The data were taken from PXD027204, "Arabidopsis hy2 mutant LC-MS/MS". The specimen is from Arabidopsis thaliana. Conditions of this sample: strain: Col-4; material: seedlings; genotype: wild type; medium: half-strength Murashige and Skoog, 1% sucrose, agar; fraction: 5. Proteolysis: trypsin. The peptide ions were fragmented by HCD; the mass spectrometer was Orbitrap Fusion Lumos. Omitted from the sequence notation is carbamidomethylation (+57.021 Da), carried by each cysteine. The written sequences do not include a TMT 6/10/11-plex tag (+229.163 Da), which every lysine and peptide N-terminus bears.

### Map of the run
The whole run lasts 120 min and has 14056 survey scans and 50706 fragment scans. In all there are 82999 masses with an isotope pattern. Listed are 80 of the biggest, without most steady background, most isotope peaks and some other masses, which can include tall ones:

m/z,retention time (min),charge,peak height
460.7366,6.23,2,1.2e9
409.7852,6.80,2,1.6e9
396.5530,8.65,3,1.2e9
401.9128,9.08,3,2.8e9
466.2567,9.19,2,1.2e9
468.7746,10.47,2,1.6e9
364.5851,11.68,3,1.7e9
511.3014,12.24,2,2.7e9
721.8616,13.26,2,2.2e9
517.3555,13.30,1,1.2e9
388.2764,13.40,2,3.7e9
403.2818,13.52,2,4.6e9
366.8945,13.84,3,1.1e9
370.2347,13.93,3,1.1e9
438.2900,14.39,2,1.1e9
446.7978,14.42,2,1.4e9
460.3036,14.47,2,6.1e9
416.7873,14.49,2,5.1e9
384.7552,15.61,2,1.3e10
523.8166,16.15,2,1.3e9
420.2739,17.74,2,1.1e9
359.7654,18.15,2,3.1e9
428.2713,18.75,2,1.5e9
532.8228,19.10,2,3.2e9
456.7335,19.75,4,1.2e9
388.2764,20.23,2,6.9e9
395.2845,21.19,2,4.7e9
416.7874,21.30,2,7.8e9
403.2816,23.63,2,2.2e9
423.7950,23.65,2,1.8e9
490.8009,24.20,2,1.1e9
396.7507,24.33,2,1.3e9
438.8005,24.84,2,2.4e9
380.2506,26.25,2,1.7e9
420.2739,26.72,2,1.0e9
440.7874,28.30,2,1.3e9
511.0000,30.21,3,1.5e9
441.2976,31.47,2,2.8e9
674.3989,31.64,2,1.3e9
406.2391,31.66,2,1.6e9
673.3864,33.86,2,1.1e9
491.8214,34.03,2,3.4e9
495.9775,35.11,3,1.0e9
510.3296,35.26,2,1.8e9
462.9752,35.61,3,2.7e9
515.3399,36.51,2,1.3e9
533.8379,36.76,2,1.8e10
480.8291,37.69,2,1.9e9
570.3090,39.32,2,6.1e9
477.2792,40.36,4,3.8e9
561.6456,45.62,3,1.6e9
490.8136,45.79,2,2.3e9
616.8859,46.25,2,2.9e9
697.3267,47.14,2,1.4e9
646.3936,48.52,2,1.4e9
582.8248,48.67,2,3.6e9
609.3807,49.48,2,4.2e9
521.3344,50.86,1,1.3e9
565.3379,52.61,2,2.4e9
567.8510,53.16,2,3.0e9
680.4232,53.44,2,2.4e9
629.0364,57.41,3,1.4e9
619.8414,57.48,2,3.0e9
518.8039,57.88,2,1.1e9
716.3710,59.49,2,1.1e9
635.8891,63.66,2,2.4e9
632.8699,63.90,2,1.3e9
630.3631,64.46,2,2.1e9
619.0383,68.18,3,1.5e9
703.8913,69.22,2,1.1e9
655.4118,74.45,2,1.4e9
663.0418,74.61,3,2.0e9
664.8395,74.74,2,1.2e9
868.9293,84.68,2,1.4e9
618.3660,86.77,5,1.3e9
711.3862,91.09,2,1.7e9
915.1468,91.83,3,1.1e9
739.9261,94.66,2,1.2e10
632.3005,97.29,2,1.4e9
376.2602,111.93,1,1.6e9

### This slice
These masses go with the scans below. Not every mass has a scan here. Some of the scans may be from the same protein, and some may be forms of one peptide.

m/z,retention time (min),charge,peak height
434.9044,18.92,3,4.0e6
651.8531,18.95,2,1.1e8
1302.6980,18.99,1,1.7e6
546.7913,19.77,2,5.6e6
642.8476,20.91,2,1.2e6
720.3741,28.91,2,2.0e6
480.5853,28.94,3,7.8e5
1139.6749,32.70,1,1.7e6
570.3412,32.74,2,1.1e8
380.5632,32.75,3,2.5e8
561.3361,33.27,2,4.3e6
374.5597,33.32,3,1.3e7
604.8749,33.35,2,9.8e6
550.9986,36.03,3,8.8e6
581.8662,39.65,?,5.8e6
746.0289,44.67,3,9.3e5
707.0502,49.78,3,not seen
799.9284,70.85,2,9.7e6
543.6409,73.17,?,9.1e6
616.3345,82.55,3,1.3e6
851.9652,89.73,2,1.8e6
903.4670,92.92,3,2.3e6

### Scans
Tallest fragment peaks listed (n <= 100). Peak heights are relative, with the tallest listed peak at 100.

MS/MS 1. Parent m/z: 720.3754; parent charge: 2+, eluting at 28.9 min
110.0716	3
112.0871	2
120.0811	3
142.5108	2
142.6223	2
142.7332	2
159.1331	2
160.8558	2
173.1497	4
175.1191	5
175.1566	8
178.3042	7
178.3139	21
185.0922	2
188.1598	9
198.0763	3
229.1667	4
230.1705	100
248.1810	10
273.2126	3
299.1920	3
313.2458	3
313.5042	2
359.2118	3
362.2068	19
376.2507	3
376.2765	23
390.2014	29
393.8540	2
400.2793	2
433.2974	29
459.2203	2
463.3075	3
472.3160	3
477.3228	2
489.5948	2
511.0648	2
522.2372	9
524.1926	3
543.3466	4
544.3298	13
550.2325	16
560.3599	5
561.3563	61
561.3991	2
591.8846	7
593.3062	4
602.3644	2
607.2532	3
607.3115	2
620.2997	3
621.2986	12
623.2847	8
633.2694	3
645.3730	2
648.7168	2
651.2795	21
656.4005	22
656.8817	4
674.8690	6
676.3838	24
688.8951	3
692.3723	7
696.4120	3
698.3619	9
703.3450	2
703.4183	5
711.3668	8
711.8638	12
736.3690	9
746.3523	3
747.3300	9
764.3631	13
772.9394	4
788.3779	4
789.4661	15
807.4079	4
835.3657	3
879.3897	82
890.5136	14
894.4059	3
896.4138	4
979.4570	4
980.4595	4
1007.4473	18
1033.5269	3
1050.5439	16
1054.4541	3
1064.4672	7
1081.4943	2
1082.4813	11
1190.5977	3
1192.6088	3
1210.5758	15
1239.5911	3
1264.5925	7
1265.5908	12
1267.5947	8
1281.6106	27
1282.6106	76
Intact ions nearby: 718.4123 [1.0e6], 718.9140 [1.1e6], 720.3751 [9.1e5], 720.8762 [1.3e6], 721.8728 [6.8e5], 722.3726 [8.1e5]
Fragment ions: 376.2765: y1; 433.2974: y2; 561.3563: y3; 676.3838: y4; 789.4661: y5; 890.5136: y6; 1050.5439: y7; 390.2014: b1; 550.2325: b2; 651.2795: b3; 764.3631: b4; 879.3897: b5; 1007.4473: b6; 1064.4672: b7; 543.3466: y3-H2O; 544.3298: y3-NH3; 1033.5269: y7-NH3; 633.2694: b3-H2O; 746.3523: b4-H2O; 362.2068: a1; 522.2372: a2; 623.2847: a3; 736.3690: a4; 979.4570: a6; 711.3668: prec-H2O^2+; 711.8638: prec-NH3^2+; 230.1705: cleaved tag; 980.4595: a6 13C
Potential peptides:
- CCTLDQGK - confident, 99%
From: RNA cytidine acetyltransferase 1 (At1g10490, Q9XIK4) (or a close relative)

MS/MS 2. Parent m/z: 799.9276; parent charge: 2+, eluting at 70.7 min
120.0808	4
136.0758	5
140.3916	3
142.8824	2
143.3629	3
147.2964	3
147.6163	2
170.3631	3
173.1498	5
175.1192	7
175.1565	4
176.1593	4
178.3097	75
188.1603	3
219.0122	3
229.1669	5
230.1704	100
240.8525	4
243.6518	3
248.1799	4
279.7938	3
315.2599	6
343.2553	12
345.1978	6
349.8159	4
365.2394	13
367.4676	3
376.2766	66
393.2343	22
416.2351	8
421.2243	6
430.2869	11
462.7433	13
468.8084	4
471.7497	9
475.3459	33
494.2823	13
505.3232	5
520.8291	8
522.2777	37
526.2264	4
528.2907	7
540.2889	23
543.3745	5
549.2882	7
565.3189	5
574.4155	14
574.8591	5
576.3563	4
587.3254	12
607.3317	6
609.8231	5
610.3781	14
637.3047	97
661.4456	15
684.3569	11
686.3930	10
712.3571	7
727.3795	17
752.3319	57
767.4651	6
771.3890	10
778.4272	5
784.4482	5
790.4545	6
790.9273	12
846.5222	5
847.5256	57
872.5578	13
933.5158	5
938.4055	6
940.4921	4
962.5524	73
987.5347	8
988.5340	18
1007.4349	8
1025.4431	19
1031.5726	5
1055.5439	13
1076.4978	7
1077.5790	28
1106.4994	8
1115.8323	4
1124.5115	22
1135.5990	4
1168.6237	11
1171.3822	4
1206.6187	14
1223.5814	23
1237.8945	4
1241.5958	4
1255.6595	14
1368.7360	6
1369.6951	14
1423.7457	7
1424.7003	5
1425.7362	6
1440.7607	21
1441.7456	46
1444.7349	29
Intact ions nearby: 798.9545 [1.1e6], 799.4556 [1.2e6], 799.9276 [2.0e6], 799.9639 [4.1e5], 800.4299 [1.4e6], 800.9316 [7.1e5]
Fragment ions: 376.2766: y1; 475.3459: y2; 574.4155: y3; 661.4456: y4; 847.5256: y5; 962.5524: y6; 1077.5790: y7; 1206.6187: y8; 393.2343: b1; 522.2777: b2; 637.3047: b3; 752.3319: b4; 938.4055: b5; 1025.4431: b6; 1124.5115: b7; 1223.5814: b8; 1007.4349: b6-H2O; 1106.4994: b7-H2O; 365.2394: a1; 494.2823: a2; 790.9273: prec-H2O^2+; 136.0758: imm(Y); 230.1704: cleaved tag
Potential peptides:
- YEN(deam)DWSVVK - confident, 99%
From: Probable 2,3-bisphosphoglycerate-independent phosphoglycerate mutase 2 (PGM2, Q9M9K1)

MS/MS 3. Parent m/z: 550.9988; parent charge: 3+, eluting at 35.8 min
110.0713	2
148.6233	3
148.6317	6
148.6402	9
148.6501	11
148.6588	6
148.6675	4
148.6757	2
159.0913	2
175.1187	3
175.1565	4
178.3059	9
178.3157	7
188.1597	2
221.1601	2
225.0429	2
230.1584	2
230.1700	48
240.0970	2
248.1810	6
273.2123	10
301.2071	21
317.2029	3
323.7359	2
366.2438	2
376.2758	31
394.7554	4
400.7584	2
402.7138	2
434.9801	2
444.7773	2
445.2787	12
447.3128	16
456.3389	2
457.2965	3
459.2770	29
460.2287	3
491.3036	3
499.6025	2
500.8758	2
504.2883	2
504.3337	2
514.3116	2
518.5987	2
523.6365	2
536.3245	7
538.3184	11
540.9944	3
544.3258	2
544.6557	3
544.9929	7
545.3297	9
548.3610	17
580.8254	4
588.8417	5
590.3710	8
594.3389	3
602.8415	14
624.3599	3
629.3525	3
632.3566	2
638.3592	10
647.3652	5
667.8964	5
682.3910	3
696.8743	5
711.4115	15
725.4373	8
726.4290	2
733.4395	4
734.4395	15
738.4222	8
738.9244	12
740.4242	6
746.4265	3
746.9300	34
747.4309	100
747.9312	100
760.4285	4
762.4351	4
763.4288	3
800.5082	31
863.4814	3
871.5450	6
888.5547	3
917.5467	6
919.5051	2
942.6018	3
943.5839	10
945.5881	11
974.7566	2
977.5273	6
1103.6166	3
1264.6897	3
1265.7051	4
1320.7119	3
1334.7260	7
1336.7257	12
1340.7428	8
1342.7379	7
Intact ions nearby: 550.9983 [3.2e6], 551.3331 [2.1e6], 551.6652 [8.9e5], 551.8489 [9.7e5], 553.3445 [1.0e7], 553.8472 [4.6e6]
Fragment ions: 376.2758: y1; 447.3128: y2; 548.3610: y3; 734.4395: y4; 863.4814: y5; 977.5273: y7; 667.8964: y8^2+; 317.2029: b1; 366.2438: b3^2+; 394.7554: b4^2+; 917.5467: b5; 459.2770: b5^2+; 1103.6166: b6; 602.8415: b7^2+; 638.3592: b8^2+; 629.3525: b8-H2O^2+; 544.9929: prec-H2O^3+; 159.0913: imm(W); 230.1700: cleaved tag; 545.3297: prec-H2O^3+ 13C
Potential peptides:
- SKGGEWTAK - confident, 99%
From: Large ribosomal subunit protein P3y (RPP3B, Q9LVC9)

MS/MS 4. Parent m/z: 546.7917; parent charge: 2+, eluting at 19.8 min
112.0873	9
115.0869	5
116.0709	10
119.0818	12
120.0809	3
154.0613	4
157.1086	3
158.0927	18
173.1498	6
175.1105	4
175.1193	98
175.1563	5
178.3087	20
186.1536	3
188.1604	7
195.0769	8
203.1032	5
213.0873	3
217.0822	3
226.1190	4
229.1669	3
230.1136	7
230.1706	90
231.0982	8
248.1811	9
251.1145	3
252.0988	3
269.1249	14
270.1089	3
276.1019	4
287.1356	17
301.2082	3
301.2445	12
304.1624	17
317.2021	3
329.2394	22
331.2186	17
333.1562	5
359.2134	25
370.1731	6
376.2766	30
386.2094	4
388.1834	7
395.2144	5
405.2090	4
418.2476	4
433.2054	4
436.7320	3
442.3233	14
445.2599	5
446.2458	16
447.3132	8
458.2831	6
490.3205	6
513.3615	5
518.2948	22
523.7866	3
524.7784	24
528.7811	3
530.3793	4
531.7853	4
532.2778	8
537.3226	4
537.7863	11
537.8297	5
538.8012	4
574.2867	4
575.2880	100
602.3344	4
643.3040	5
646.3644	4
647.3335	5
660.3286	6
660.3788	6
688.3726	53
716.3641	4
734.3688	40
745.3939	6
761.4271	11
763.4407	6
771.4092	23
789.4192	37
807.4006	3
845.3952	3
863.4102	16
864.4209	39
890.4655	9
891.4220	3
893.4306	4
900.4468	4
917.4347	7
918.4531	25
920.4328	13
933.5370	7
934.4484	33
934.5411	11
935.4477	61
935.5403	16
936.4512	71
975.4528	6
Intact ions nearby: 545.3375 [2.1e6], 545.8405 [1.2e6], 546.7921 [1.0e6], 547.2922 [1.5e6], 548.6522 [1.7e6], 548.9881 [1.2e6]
Fragment ions: 175.1193: y1; 304.1624: y2; 405.2090: y3; 518.2948: y4; 647.3335: y5; 734.3688: y6; 359.2134: b1; 446.2458: b2; 575.2880: b3; 688.3726: b4; 789.4192: b5; 157.1086: y1-H2O; 158.0927: y1-NH3; 287.1356: y2-NH3; 388.1834: y3-NH3; 716.3641: y6-H2O; 771.4092: b5-H2O; 900.4468: b6-H2O; 331.2186: a1; 418.2476: a2; 660.3788: a4; 761.4271: a5; 537.7863: prec-H2O^2+; 203.1032: internal TE-CO; 213.0873: internal TE-H2O; 217.0822: internal SE; 231.0982: internal TE; 112.0873: imm(R-NH3); 230.1706: cleaved tag
Potential peptides:
- ESELTER - possible, 50%
- ESEITER - possible, 50%
Leucine and isoleucine cannot be told apart here.
From: DEAD-box ATP-dependent RNA helicase 13 (RH13, Q93Y39)

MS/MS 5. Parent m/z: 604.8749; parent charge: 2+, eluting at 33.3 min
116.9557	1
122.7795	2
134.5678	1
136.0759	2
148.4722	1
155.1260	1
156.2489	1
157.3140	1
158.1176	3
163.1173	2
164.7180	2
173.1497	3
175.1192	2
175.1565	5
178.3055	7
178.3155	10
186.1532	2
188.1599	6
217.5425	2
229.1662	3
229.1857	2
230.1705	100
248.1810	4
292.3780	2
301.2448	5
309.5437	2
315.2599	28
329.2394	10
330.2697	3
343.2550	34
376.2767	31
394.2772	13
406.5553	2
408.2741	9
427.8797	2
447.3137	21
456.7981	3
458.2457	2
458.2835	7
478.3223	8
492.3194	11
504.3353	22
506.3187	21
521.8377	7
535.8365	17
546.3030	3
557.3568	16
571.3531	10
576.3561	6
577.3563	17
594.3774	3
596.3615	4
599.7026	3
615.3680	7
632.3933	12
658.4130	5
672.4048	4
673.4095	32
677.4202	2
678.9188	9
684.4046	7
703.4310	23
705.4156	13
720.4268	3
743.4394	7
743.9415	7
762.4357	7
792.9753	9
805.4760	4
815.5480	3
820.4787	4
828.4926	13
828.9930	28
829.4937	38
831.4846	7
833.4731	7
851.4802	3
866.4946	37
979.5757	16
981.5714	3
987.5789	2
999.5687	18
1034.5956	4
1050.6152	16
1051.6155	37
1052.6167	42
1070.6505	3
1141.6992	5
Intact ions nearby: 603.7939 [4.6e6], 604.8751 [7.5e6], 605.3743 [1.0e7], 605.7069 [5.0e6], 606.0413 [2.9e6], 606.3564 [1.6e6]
Fragment ions: 376.2767: y1; 447.3137: y2; 504.3353: y3; 632.3933: y4; 703.4310: y5; 866.4946: y6; 343.2550: b1; 506.3187: b2; 577.3563: b3; 705.4156: b4; 762.4357: b5; 833.4731: b6; 615.3680: y4-NH3; 315.2599: a1; 478.3223: a2; 677.4202: a4; 805.4760: a6; 596.3615: prec-NH3^2+; 136.0759: imm(Y); 230.1705: cleaved tag
Potential peptides:
- IYAQGAK - confident, 99%
From: Probable 2,3-bisphosphoglycerate-independent phosphoglycerate mutase 2 (PGM2, Q9M9K1)
Likely also present: VEKPASAPEAK (3+), giving 458.2835: b2; 576.3561: y3; 673.4095: y4; 831.4846: y6; 999.5687: y8; 1141.6992: b7

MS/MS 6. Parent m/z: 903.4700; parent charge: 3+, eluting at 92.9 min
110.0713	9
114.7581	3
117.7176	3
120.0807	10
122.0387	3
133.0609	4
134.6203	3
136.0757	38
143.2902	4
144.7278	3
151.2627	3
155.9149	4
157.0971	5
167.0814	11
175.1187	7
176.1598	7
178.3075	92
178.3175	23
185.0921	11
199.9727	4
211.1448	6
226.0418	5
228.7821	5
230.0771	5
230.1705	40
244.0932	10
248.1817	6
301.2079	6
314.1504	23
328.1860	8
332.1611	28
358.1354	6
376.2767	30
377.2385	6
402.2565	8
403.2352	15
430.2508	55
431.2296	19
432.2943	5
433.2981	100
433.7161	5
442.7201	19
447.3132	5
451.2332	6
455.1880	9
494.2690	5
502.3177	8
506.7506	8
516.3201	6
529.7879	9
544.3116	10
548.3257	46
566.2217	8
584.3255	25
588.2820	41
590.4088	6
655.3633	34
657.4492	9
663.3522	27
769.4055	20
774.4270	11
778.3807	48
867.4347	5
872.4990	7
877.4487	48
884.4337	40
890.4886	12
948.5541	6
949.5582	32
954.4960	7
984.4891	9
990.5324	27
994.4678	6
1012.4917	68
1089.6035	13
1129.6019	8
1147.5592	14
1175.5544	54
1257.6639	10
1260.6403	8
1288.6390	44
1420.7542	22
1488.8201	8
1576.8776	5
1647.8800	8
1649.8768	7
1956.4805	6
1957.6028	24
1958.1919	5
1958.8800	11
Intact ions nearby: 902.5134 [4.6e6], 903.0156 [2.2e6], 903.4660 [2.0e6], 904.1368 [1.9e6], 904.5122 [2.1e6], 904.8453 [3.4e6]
Fragment ions: 376.2767: y1; 433.2981: y2; 548.3257: y3; 663.3522: y4; 778.3807: y5; 877.4487: y6; 990.5324: y7; 1089.6035: y8; 1420.7542: y11; 301.2079: b1; 430.2508: b2; 584.3255: b4; 655.3633: b5; 769.4055: b6; 884.4337: b7; 1012.4917: b8; 1175.5544: b9; 1288.6390: b10; 402.2565: a2; 1147.5592: a9; 1260.6403: a10; 157.0971: internal PS-CO; 167.0814: internal PS-H2O; 185.0921: internal PS; 211.1448: internal LP; 230.0771: internal ND; 244.0932: internal DQ; 314.1504: internal PSF-H2O; 328.1860: internal IVD; 332.1611: internal PSF; 358.1354: internal NDQ; 431.2296: internal PSFV; 455.1880: internal PGAND; 544.3116: internal PSFVI; 120.0807: imm(F); 136.0757: imm(Y); 230.1705: cleaved tag
Potential peptides:
- AEPGANDQYLPSFVIVDDN(deam)GK - confident, 99%
From: Probable 2,3-bisphosphoglycerate-independent phosphoglycerate mutase 2 (PGM2, Q9M9K1)

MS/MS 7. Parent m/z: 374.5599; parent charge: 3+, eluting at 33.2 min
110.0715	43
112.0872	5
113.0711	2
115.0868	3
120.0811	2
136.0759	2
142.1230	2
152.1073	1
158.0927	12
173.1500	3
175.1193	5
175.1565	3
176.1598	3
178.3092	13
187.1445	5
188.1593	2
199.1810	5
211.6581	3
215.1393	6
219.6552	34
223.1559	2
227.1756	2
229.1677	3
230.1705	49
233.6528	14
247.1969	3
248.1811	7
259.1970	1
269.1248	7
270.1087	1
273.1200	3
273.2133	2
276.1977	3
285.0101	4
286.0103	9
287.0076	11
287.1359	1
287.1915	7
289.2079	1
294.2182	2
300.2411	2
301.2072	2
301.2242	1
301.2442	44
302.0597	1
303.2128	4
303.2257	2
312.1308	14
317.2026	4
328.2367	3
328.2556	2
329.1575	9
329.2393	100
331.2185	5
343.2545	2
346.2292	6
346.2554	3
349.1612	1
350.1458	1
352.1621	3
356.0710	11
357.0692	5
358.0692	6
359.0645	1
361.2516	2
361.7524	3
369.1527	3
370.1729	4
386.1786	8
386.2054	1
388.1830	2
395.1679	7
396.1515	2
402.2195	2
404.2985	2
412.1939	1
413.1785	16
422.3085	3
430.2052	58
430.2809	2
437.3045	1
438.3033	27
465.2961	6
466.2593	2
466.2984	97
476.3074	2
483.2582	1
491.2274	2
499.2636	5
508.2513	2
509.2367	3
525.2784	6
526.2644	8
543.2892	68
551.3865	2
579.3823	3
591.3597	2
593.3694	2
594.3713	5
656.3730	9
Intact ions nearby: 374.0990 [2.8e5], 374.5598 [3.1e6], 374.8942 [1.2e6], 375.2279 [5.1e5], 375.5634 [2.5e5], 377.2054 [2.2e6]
Fragment ions: 175.1193: y1; 329.1575: y3; 430.2052: y4; 543.2892: y5; 656.3730: y6; 329.2393: b1; 466.2984: b2; 233.6528: b2^2+; 579.3823: b3; 158.0927: y1-NH3; 312.1308: y3-NH3; 412.1939: y4-H2O; 413.1785: y4-NH3; 525.2784: y5-H2O; 526.2644: y5-NH3; 301.2442: a1; 438.3033: a2; 551.3865: a3; 187.1445: internal LT-CO; 199.1810: internal IL-CO; 215.1393: internal LT; 227.1756: internal IL; 110.0715: imm(H); 112.0872: imm(R-NH3); 230.1705: cleaved tag
Potential peptides:
- VHILTD(-h2o)GR - probable, 85%
From: Probable 2,3-bisphosphoglycerate-independent phosphoglycerate mutase 2 (PGM2, Q9M9K1) (or a close relative)

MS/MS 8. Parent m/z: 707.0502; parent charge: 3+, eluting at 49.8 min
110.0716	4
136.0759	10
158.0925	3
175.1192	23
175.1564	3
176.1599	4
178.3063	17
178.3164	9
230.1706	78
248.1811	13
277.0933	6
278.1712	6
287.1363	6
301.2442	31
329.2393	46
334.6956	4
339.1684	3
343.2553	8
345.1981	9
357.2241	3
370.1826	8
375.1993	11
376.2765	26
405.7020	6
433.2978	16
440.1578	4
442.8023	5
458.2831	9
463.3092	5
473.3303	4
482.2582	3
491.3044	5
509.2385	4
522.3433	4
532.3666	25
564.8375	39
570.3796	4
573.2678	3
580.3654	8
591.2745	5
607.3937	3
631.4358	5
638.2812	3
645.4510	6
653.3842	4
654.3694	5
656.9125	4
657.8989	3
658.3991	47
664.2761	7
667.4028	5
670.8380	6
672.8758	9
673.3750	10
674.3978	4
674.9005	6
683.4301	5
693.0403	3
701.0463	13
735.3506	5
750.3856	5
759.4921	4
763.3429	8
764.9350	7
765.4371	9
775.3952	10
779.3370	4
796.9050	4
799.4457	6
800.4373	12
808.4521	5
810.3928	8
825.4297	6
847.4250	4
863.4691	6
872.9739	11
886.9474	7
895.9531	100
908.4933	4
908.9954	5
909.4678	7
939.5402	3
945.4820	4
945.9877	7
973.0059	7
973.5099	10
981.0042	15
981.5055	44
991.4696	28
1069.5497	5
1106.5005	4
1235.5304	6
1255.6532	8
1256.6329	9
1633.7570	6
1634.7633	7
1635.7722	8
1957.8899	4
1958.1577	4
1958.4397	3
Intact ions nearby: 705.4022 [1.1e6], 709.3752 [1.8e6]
Fragment ions: 175.1192: y1; 375.1993: y3; 591.2745: y5; 775.3952: y7; 991.4696: y9; 1106.5005: y10; 1235.5304: y11; 796.9050: y12^2+; 847.4250: y13^2+; 895.9531: y14^2+; 329.2393: b1; 442.8023: b4^2+; 564.8375: b6^2+; 672.8758: b8^2+; 764.9350: b10^2+; 808.4521: b11^2+; 872.9739: b12^2+; 908.4933: b13^2+; 973.0059: b14^2+; 158.0925: y1-NH3; 287.1363: y2-NH3; 573.2678: y5-H2O; 886.9474: y14-H2O^2+; 799.4457: b11-H2O^2+; 301.2442: a1; 701.0463: prec-H2O^3+; 800.4373: internal PTKED; 230.1706: cleaved tag; 673.3750: b8^2+ 13C; 765.4371: b10^2+ 13C; 908.9954: b13^2+ 13C; 973.5099: b14^2+ 13C
Potential peptides:
- VPTKEDSEALSEAER - confident, 99%
From: RNA cytidine acetyltransferase 1 (At1g10490, Q9XIK4)

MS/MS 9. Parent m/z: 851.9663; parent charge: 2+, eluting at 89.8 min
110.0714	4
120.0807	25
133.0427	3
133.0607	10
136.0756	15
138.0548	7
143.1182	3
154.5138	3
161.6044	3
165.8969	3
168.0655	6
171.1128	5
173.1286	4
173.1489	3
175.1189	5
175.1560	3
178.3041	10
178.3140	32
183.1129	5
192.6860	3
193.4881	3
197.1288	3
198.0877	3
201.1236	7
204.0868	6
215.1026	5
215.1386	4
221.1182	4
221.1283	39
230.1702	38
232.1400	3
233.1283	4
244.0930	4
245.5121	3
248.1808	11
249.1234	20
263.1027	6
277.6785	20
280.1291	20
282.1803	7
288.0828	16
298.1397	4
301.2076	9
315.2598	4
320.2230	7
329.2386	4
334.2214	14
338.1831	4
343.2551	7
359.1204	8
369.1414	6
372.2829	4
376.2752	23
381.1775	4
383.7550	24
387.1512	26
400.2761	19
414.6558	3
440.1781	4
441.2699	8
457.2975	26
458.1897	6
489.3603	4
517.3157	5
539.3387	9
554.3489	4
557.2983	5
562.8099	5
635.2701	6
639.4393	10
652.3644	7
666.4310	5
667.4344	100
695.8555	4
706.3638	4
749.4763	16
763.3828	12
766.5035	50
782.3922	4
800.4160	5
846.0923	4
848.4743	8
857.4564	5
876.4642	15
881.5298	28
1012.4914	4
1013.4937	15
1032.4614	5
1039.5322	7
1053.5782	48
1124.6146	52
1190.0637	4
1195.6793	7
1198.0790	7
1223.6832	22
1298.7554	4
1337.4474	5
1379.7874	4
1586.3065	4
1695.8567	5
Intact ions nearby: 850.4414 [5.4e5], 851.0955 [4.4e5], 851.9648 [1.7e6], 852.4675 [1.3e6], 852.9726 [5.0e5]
Fragment ions: 133.0607: y1; 280.1291: y2; 381.1775: y3; 301.2076: b1; 400.2761: b2; 457.2975: b3; 554.3489: b4; 667.4344: b5; 766.5035: b6; 881.5298: b7; 1053.5782: b9; 1124.6146: b10; 1223.6832: b11; 263.1027: y2-NH3; 372.2829: a2; 639.4393: a5; 244.0930: internal GDA; 288.0828: internal DGD; 359.1204: internal DGDA; 387.1512: internal VDGD; 120.0807: imm(F); 230.1702: cleaved tag
Potential peptides:
- AVGPIVDGDAVVTFN - confident, 99%
From: Probable 2,3-bisphosphoglycerate-independent phosphoglycerate mutase 2 (PGM2, Q9M9K1) (or a close relative)

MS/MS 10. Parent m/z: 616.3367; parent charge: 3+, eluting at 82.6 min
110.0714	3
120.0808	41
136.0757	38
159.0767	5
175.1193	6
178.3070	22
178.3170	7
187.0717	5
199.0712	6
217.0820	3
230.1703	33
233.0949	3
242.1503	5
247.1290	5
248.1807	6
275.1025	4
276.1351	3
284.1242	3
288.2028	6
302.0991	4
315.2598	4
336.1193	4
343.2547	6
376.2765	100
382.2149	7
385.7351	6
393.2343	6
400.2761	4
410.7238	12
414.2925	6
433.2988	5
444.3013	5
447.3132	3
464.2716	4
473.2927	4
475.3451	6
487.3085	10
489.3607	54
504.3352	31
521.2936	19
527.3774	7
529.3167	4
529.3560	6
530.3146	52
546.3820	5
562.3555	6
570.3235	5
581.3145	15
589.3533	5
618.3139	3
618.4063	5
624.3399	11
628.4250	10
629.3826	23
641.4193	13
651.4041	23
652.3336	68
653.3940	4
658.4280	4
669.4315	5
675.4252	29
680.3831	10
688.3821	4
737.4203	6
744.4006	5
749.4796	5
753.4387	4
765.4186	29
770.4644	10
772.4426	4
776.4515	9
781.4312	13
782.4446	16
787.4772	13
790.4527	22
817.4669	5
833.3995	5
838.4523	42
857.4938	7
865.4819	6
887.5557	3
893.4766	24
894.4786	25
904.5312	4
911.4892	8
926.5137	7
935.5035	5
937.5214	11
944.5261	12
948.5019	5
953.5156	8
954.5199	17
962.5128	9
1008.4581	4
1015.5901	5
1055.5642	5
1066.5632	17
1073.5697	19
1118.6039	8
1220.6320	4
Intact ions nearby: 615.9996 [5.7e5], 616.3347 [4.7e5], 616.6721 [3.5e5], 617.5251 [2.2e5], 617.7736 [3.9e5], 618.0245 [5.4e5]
Fragment ions: 376.2765: y1; 489.3607: y2; 618.4063: y3; 675.4252: y4; 790.4527: y5; 953.5156: y6; 393.2343: b1; 464.2716: b2; 521.2936: b3; 652.3336: b4; 765.4186: b5; 893.4766: b6; 772.4426: y5-H2O; 935.5035: y6-H2O; 624.3399: a4; 737.4203: a5; 865.4819: a6; 302.0991: internal DGE; 336.1193: internal YDG; 136.0757: imm(Y); 230.1703: cleaved tag; 894.4786: b6 13C; 954.5199: y6 13C
Potential peptides:
- YAGMLQYDGELK selected as M+1 - confident, 99%
From: Probable 2,3-bisphosphoglycerate-independent phosphoglycerate mutase 2 (PGM2, Q9M9K1) (or a close relative)

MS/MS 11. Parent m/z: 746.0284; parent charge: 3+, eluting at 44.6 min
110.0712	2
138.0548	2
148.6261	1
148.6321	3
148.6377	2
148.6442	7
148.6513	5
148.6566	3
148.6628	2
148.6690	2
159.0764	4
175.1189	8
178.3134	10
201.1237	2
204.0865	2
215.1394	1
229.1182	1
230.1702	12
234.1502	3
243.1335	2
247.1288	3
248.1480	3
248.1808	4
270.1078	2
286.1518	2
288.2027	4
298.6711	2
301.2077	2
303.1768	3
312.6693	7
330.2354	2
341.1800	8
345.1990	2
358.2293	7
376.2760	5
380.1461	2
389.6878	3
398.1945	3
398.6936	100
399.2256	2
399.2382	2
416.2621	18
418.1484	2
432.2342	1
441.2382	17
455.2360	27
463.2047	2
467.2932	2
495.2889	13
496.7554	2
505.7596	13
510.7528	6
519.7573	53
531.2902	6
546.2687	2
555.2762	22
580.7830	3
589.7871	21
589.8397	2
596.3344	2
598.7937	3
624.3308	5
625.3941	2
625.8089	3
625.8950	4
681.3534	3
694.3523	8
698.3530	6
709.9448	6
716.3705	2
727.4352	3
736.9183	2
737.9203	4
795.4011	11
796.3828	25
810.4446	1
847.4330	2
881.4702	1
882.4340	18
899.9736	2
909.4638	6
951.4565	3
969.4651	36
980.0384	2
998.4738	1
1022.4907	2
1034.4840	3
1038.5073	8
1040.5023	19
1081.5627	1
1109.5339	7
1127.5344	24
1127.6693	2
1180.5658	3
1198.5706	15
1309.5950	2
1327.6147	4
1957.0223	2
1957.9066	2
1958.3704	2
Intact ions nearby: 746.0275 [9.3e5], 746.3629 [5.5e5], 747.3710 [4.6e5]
Fragment ions: 175.1189: y1; 303.1768: y2; 416.2621: y3; 531.2902: y4; 694.3523: y5; 795.4011: y6; 882.4340: y7; 969.4651: y8; 1040.5023: y9; 1127.5344: y10; 1198.5706: y11; 1327.6147: y12; 358.2293: b1; 495.2889: b2; 248.1480: b2^2+; 624.3308: b3; 312.6693: b3^2+; 681.3534: b4; 341.1800: b4^2+; 796.3828: b5; 398.6936: b5^2+; 909.4638: b6; 455.2360: b6^2+; 1038.5073: b7; 519.7573: b7^2+; 1109.5339: b8; 555.2762: b8^2+; 598.7937: b9^2+; 286.1518: y2-NH3; 399.2382: y3-NH3; 951.4565: y8-H2O; 1022.4907: y9-H2O; 1180.5658: y11-H2O; 1309.5950: y12-H2O; 389.6878: b5-H2O^2+; 510.7528: b7-H2O^2+; 546.2687: b8-H2O^2+; 589.7871: b9-H2O^2+; 330.2354: a1; 467.2932: a2; 596.3344: a3; 881.4702: a6; 159.0764: internal AS; 201.1237: internal DL-CO; 215.1394: internal LE-CO; 229.1182: internal DL; 243.1335: internal LE; 380.1461: internal TYD; 110.0712: imm(H); 230.1702: cleaved tag
Potential peptides:
- QHEGDLEASASSTYDLQR - confident, 99%
From: Large ribosomal subunit protein P3y (RPP3B, Q9LVC9)

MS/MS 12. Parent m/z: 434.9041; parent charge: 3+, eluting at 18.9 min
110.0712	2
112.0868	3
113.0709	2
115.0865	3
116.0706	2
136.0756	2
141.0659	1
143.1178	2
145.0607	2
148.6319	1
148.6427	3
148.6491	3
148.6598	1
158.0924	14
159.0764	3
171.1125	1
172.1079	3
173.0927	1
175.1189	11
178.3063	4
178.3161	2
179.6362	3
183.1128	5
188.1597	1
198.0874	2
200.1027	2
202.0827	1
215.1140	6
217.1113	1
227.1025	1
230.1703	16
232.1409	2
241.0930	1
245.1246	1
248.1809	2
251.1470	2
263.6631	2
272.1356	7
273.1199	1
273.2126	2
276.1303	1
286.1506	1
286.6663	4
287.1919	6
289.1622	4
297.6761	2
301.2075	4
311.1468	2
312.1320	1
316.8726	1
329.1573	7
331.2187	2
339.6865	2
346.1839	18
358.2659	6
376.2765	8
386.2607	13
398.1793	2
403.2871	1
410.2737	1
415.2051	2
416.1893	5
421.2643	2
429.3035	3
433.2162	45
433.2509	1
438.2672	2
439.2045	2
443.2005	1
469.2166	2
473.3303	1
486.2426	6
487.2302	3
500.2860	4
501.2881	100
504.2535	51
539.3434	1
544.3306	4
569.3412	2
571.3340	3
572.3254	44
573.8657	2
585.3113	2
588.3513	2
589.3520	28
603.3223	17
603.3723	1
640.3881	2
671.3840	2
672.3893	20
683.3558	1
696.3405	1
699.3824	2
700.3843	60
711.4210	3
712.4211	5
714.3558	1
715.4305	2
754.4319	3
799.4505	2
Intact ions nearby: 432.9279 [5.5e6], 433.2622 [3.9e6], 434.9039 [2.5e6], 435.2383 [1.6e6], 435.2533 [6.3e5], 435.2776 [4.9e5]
Fragment ions: 175.1189: y1; 232.1409: y2; 289.1622: y3; 346.1839: y4; 433.2162: y5; 217.1113: y5^2+; 504.2535: y6; 603.3223: y7; 287.1919: b1; 386.2607: b2; 501.2881: b3; 572.3254: b4; 700.3843: b5; 799.4505: b6; 158.0924: y1-NH3; 215.1140: y2-NH3; 272.1356: y3-NH3; 329.1573: y4-NH3; 415.2051: y5-H2O; 416.1893: y5-NH3; 486.2426: y6-H2O; 487.2302: y6-NH3; 585.3113: y7-H2O; 714.3558: y8-NH3; 683.3558: b5-NH3; 358.2659: a2; 544.3306: a4; 672.3893: a5; 141.0659: internal AS-H2O; 143.1178: internal VA-CO; 145.0607: internal SG; 159.0764: internal AS; 171.1125: internal VA; 172.1079: internal AQ-CO; 200.1027: internal AQ; 202.0827: internal SGG; 273.1199: internal ASGG; 112.0868: imm(R-NH3); 230.1703: cleaved tag
Potential peptides:
- GVDAQVASGGGR - confident, 99%
From: Probable 2,3-bisphosphoglycerate-independent phosphoglycerate mutase 2 (PGM2, Q9M9K1)

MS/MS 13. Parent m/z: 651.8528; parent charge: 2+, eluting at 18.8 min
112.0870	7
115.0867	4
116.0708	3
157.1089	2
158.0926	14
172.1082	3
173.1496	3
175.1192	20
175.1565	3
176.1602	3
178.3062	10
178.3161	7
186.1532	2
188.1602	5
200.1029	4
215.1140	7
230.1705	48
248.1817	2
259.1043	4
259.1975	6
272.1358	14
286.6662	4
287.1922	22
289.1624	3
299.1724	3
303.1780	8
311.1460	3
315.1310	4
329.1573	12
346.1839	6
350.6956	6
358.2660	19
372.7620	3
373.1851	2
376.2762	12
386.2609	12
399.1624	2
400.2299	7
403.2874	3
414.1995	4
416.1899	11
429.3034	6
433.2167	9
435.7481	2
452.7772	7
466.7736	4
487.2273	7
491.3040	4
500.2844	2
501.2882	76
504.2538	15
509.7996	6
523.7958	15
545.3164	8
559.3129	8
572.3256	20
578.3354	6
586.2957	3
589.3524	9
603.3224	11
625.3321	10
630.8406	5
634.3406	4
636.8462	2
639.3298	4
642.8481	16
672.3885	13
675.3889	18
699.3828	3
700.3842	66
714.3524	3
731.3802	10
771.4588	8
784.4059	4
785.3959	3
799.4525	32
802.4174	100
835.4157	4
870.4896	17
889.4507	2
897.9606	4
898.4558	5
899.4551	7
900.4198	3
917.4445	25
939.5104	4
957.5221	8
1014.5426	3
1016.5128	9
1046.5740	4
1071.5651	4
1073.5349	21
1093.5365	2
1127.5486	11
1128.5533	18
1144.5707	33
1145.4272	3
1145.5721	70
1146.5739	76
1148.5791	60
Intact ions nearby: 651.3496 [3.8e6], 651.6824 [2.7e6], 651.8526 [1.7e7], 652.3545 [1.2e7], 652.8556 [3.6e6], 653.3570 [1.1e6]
The same neutral mass as scan 12, in a different charge state and at about the same time. The peaks in common include that scan's b5, b6, y1, y3, y4, y5, y6 and y7.
Fragment ions: 175.1192: y1; 289.1624: y3; 346.1839: y4; 433.2167: y5; 504.2538: y6; 603.3224: y7; 731.3802: y8; 802.4174: y9; 917.4445: y10; 1016.5128: y11; 287.1922: b1; 386.2609: b2; 501.2882: b3; 572.3256: b4; 700.3842: b5; 799.4525: b6; 870.4896: b7; 957.5221: b8; 1014.5426: b9; 1071.5651: b10; 157.1089: y1-H2O; 158.0926: y1-NH3; 215.1140: y2-NH3; 272.1358: y3-NH3; 329.1573: y4-NH3; 416.1899: y5-NH3; 487.2273: y6-NH3; 586.2957: y7-NH3; 714.3524: y8-NH3; 784.4059: y9-H2O; 785.3959: y9-NH3; 900.4198: y10-NH3; 939.5104: b8-H2O; 259.1975: a1; 358.2660: a2; 672.3885: a5; 771.4588: a6; 642.8481: prec-H2O^2+; 172.1082: internal AQ-CO; 200.1029: internal AQ; 259.1043: internal SGGG; 299.1724: internal AQV; 315.1310: internal DAQ; 414.1995: internal VDAQ; 112.0870: imm(R-NH3); 230.1705: cleaved tag
Potential peptides:
- GVDAQVASGGGR - confident, 99%
From: Probable 2,3-bisphosphoglycerate-independent phosphoglycerate mutase 2 (PGM2, Q9M9K1)

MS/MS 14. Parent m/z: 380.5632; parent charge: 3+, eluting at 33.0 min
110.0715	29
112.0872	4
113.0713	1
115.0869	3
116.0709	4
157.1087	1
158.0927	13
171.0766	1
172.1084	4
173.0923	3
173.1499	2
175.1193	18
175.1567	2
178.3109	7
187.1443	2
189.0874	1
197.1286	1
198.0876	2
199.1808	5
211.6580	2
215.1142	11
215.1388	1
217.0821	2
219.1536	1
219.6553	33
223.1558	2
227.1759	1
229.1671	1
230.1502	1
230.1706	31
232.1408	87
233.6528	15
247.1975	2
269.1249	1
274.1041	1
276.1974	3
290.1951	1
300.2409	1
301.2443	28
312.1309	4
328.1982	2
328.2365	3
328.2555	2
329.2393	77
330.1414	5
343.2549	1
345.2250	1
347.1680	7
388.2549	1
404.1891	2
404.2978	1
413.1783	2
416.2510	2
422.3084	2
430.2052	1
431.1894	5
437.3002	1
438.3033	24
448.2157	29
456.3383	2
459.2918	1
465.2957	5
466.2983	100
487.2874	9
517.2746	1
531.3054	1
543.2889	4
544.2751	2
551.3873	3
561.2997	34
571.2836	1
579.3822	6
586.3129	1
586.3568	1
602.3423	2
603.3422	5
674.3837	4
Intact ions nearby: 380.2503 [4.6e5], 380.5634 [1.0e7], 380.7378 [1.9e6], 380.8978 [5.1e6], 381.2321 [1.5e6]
Against scan 7, the neutral mass is about 18.01 Da heavier. Recurring here: that scan's b1, b2, b2^2+, b3 and y1. Moved by the same mass: scan 7's y3 to 347.1680, y4 to 448.2157, y5 to 561.2997, y6 to 674.3837.
Fragment ions: 175.1193: y1; 232.1408: y2; 347.1680: y3; 448.2157: y4; 561.2997: y5; 674.3837: y6; 329.2393: b1; 466.2983: b2; 233.6528: b2^2+; 579.3822: b3; 290.1951: b3^2+; 157.1087: y1-H2O; 158.0927: y1-NH3; 215.1142: y2-NH3; 330.1414: y3-NH3; 430.2052: y4-H2O; 431.1894: y4-NH3; 543.2889: y5-H2O; 544.2751: y5-NH3; 388.2549: b5-H2O^2+; 301.2443: a1; 438.3033: a2; 551.3873: a3; 187.1443: internal LT-CO; 189.0874: internal TD-CO; 197.1286: internal LT-H2O; 199.1808: internal IL-CO; 215.1388: internal LT; 217.0821: internal TD; 227.1759: internal IL; 274.1041: internal TDG; 110.0715: imm(H); 112.0872: imm(R-NH3); 230.1706: cleaved tag
Potential peptides:
- VHILTDGR - confident, 99%
From: Probable 2,3-bisphosphoglycerate-independent phosphoglycerate mutase 2 (PGM2, Q9M9K1) (or a close relative)

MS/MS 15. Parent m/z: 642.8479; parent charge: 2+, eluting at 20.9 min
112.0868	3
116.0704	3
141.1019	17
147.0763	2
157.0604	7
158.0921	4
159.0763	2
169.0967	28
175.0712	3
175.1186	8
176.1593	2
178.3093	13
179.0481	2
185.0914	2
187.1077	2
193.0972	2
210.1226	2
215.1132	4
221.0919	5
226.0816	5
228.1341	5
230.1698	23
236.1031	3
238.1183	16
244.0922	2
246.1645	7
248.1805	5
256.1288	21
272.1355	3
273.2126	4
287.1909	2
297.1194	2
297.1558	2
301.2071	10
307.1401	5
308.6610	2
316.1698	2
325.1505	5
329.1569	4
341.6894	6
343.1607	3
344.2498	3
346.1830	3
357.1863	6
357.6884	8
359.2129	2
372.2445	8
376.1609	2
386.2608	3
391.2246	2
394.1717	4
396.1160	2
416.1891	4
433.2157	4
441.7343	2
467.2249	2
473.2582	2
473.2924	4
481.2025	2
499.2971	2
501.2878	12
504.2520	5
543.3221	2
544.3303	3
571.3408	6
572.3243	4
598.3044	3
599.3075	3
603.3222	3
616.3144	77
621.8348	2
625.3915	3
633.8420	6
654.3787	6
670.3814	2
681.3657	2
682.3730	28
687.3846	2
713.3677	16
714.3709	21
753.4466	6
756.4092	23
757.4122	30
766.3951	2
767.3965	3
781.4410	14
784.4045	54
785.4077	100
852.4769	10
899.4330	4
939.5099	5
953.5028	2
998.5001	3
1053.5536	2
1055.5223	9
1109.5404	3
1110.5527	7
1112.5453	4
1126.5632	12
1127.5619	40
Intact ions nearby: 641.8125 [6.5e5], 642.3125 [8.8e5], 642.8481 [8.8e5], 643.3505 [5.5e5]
Fragment ions: none
Potential peptides: unassigned

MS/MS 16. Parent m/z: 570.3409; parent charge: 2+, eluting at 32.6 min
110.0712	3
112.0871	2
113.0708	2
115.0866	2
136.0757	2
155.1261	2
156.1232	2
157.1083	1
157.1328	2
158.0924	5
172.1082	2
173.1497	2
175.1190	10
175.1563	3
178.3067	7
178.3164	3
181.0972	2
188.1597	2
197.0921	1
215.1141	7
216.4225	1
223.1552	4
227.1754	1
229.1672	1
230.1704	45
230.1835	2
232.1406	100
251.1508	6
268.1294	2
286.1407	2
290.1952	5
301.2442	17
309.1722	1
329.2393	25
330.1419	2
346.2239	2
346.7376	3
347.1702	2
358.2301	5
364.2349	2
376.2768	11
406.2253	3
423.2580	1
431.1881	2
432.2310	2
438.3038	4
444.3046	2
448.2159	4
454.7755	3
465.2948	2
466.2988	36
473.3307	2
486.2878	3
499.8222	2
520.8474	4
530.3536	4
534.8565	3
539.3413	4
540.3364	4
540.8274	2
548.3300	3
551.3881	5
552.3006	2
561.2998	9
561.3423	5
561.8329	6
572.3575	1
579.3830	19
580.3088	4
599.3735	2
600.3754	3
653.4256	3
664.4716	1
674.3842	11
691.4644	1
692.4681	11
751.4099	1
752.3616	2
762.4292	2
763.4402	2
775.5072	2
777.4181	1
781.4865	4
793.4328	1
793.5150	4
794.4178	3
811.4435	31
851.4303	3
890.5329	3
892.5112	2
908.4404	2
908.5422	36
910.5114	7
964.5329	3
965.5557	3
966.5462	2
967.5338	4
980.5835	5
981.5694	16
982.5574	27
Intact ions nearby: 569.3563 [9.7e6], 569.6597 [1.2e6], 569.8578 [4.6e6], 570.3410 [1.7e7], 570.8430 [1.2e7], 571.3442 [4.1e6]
The same neutral mass as scan 14, in a different charge state and at about the same time. Shared peaks include scan 14's b2, b3, y1, y2, y3, y4, y5 and y6.
Fragment ions: 175.1190: y1; 232.1406: y2; 347.1702: y3; 448.2159: y4; 561.2998: y5; 674.3842: y6; 811.4435: y7; 406.2253: y7^2+; 329.2393: b1; 466.2988: b2; 579.3830: b3; 692.4681: b4; 346.7376: b4^2+; 793.5150: b5; 908.5422: b6; 454.7755: b6^2+; 965.5557: b7; 157.1083: y1-H2O; 158.0924: y1-NH3; 215.1141: y2-NH3; 330.1419: y3-NH3; 431.1881: y4-NH3; 793.4328: y7-H2O; 794.4178: y7-NH3; 775.5072: b5-H2O; 890.5329: b6-H2O; 301.2442: a1; 438.3038: a2; 551.3881: a3; 664.4716: a4; 561.8329: prec-NH3^2+; 223.1552: internal HI-CO; 227.1754: internal IL; 251.1508: internal HI; 364.2349: internal HIL; 110.0712: imm(H); 112.0871: imm(R-NH3); 230.1704: cleaved tag
Potential peptides:
- VHILTDGR - confident, 99%
From: Probable 2,3-bisphosphoglycerate-independent phosphoglycerate mutase 2 (PGM2, Q9M9K1) (or a close relative)

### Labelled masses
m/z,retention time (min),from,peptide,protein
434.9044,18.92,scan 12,GVDAQVASGGGR,PGM2
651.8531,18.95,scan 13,GVDAQVASGGGR,PGM2
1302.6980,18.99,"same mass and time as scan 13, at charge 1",GVDAQVASGGGR,PGM2
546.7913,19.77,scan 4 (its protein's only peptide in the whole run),ESELTER (I or L uncertain),RH13 (rests on one peptide)
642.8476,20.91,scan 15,not assigned,-
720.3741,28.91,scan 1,CCTLDQGK,At1g10490 (or a close relative)
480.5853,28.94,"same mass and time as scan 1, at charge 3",CCTLDQGK,At1g10490 (or a close relative)
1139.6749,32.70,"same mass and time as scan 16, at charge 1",VHILTDGR,PGM2 (or a close relative)
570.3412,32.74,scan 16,VHILTDGR,PGM2 (or a close relative)
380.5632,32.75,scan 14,VHILTDGR,PGM2 (or a close relative)
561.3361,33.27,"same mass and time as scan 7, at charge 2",VHILTD(-h2o)GR,PGM2 (or a close relative)
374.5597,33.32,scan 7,VHILTD(-h2o)GR,PGM2 (or a close relative)
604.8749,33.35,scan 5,IYAQGAK,PGM2
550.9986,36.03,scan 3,SKGGEWTAK,RPP3B
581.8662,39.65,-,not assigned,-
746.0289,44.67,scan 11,QHEGDLEASASSTYDLQR,RPP3B
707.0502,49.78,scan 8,VPTKEDSEALSEAER,At1g10490
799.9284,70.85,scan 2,YEN(deam)DWSVVK,PGM2
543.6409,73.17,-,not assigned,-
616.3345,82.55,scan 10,YAGMLQYDGELK selected as M+1,PGM2 (or a close relative)
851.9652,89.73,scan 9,AVGPIVDGDAVVTFN,PGM2 (or a close relative)
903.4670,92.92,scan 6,AEPGANDQYLPSFVIVDDN(deam)GK,PGM2

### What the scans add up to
- Scans 1 and 8: 2 peptides of RNA cytidine acetyltransferase 1 (At1g10490, Q9XIK4). These scans cover residues 218-232 and 254-261 of its 1028 residues. 1 of the peptides could also come from a close relative.
- Scans 2, 5, 6, 7, 9, 10, 12, 13, 14 and 16: 7 peptides of Probable 2,3-bisphosphoglycerate-independent phosphoglycerate mutase 2 (PGM2, Q9M9K1). These scans cover residues 94-100, 164-171, 196-207, 215-223, 250-285 and 316-327 of its 560 residues. 3 of the peptides could also come from a close relative.
- Scans 3 and 11: 2 peptides of Large ribosomal subunit protein P3y (RPP3B, Q9LVC9). These scans cover residues 10-36 of its 120 residues.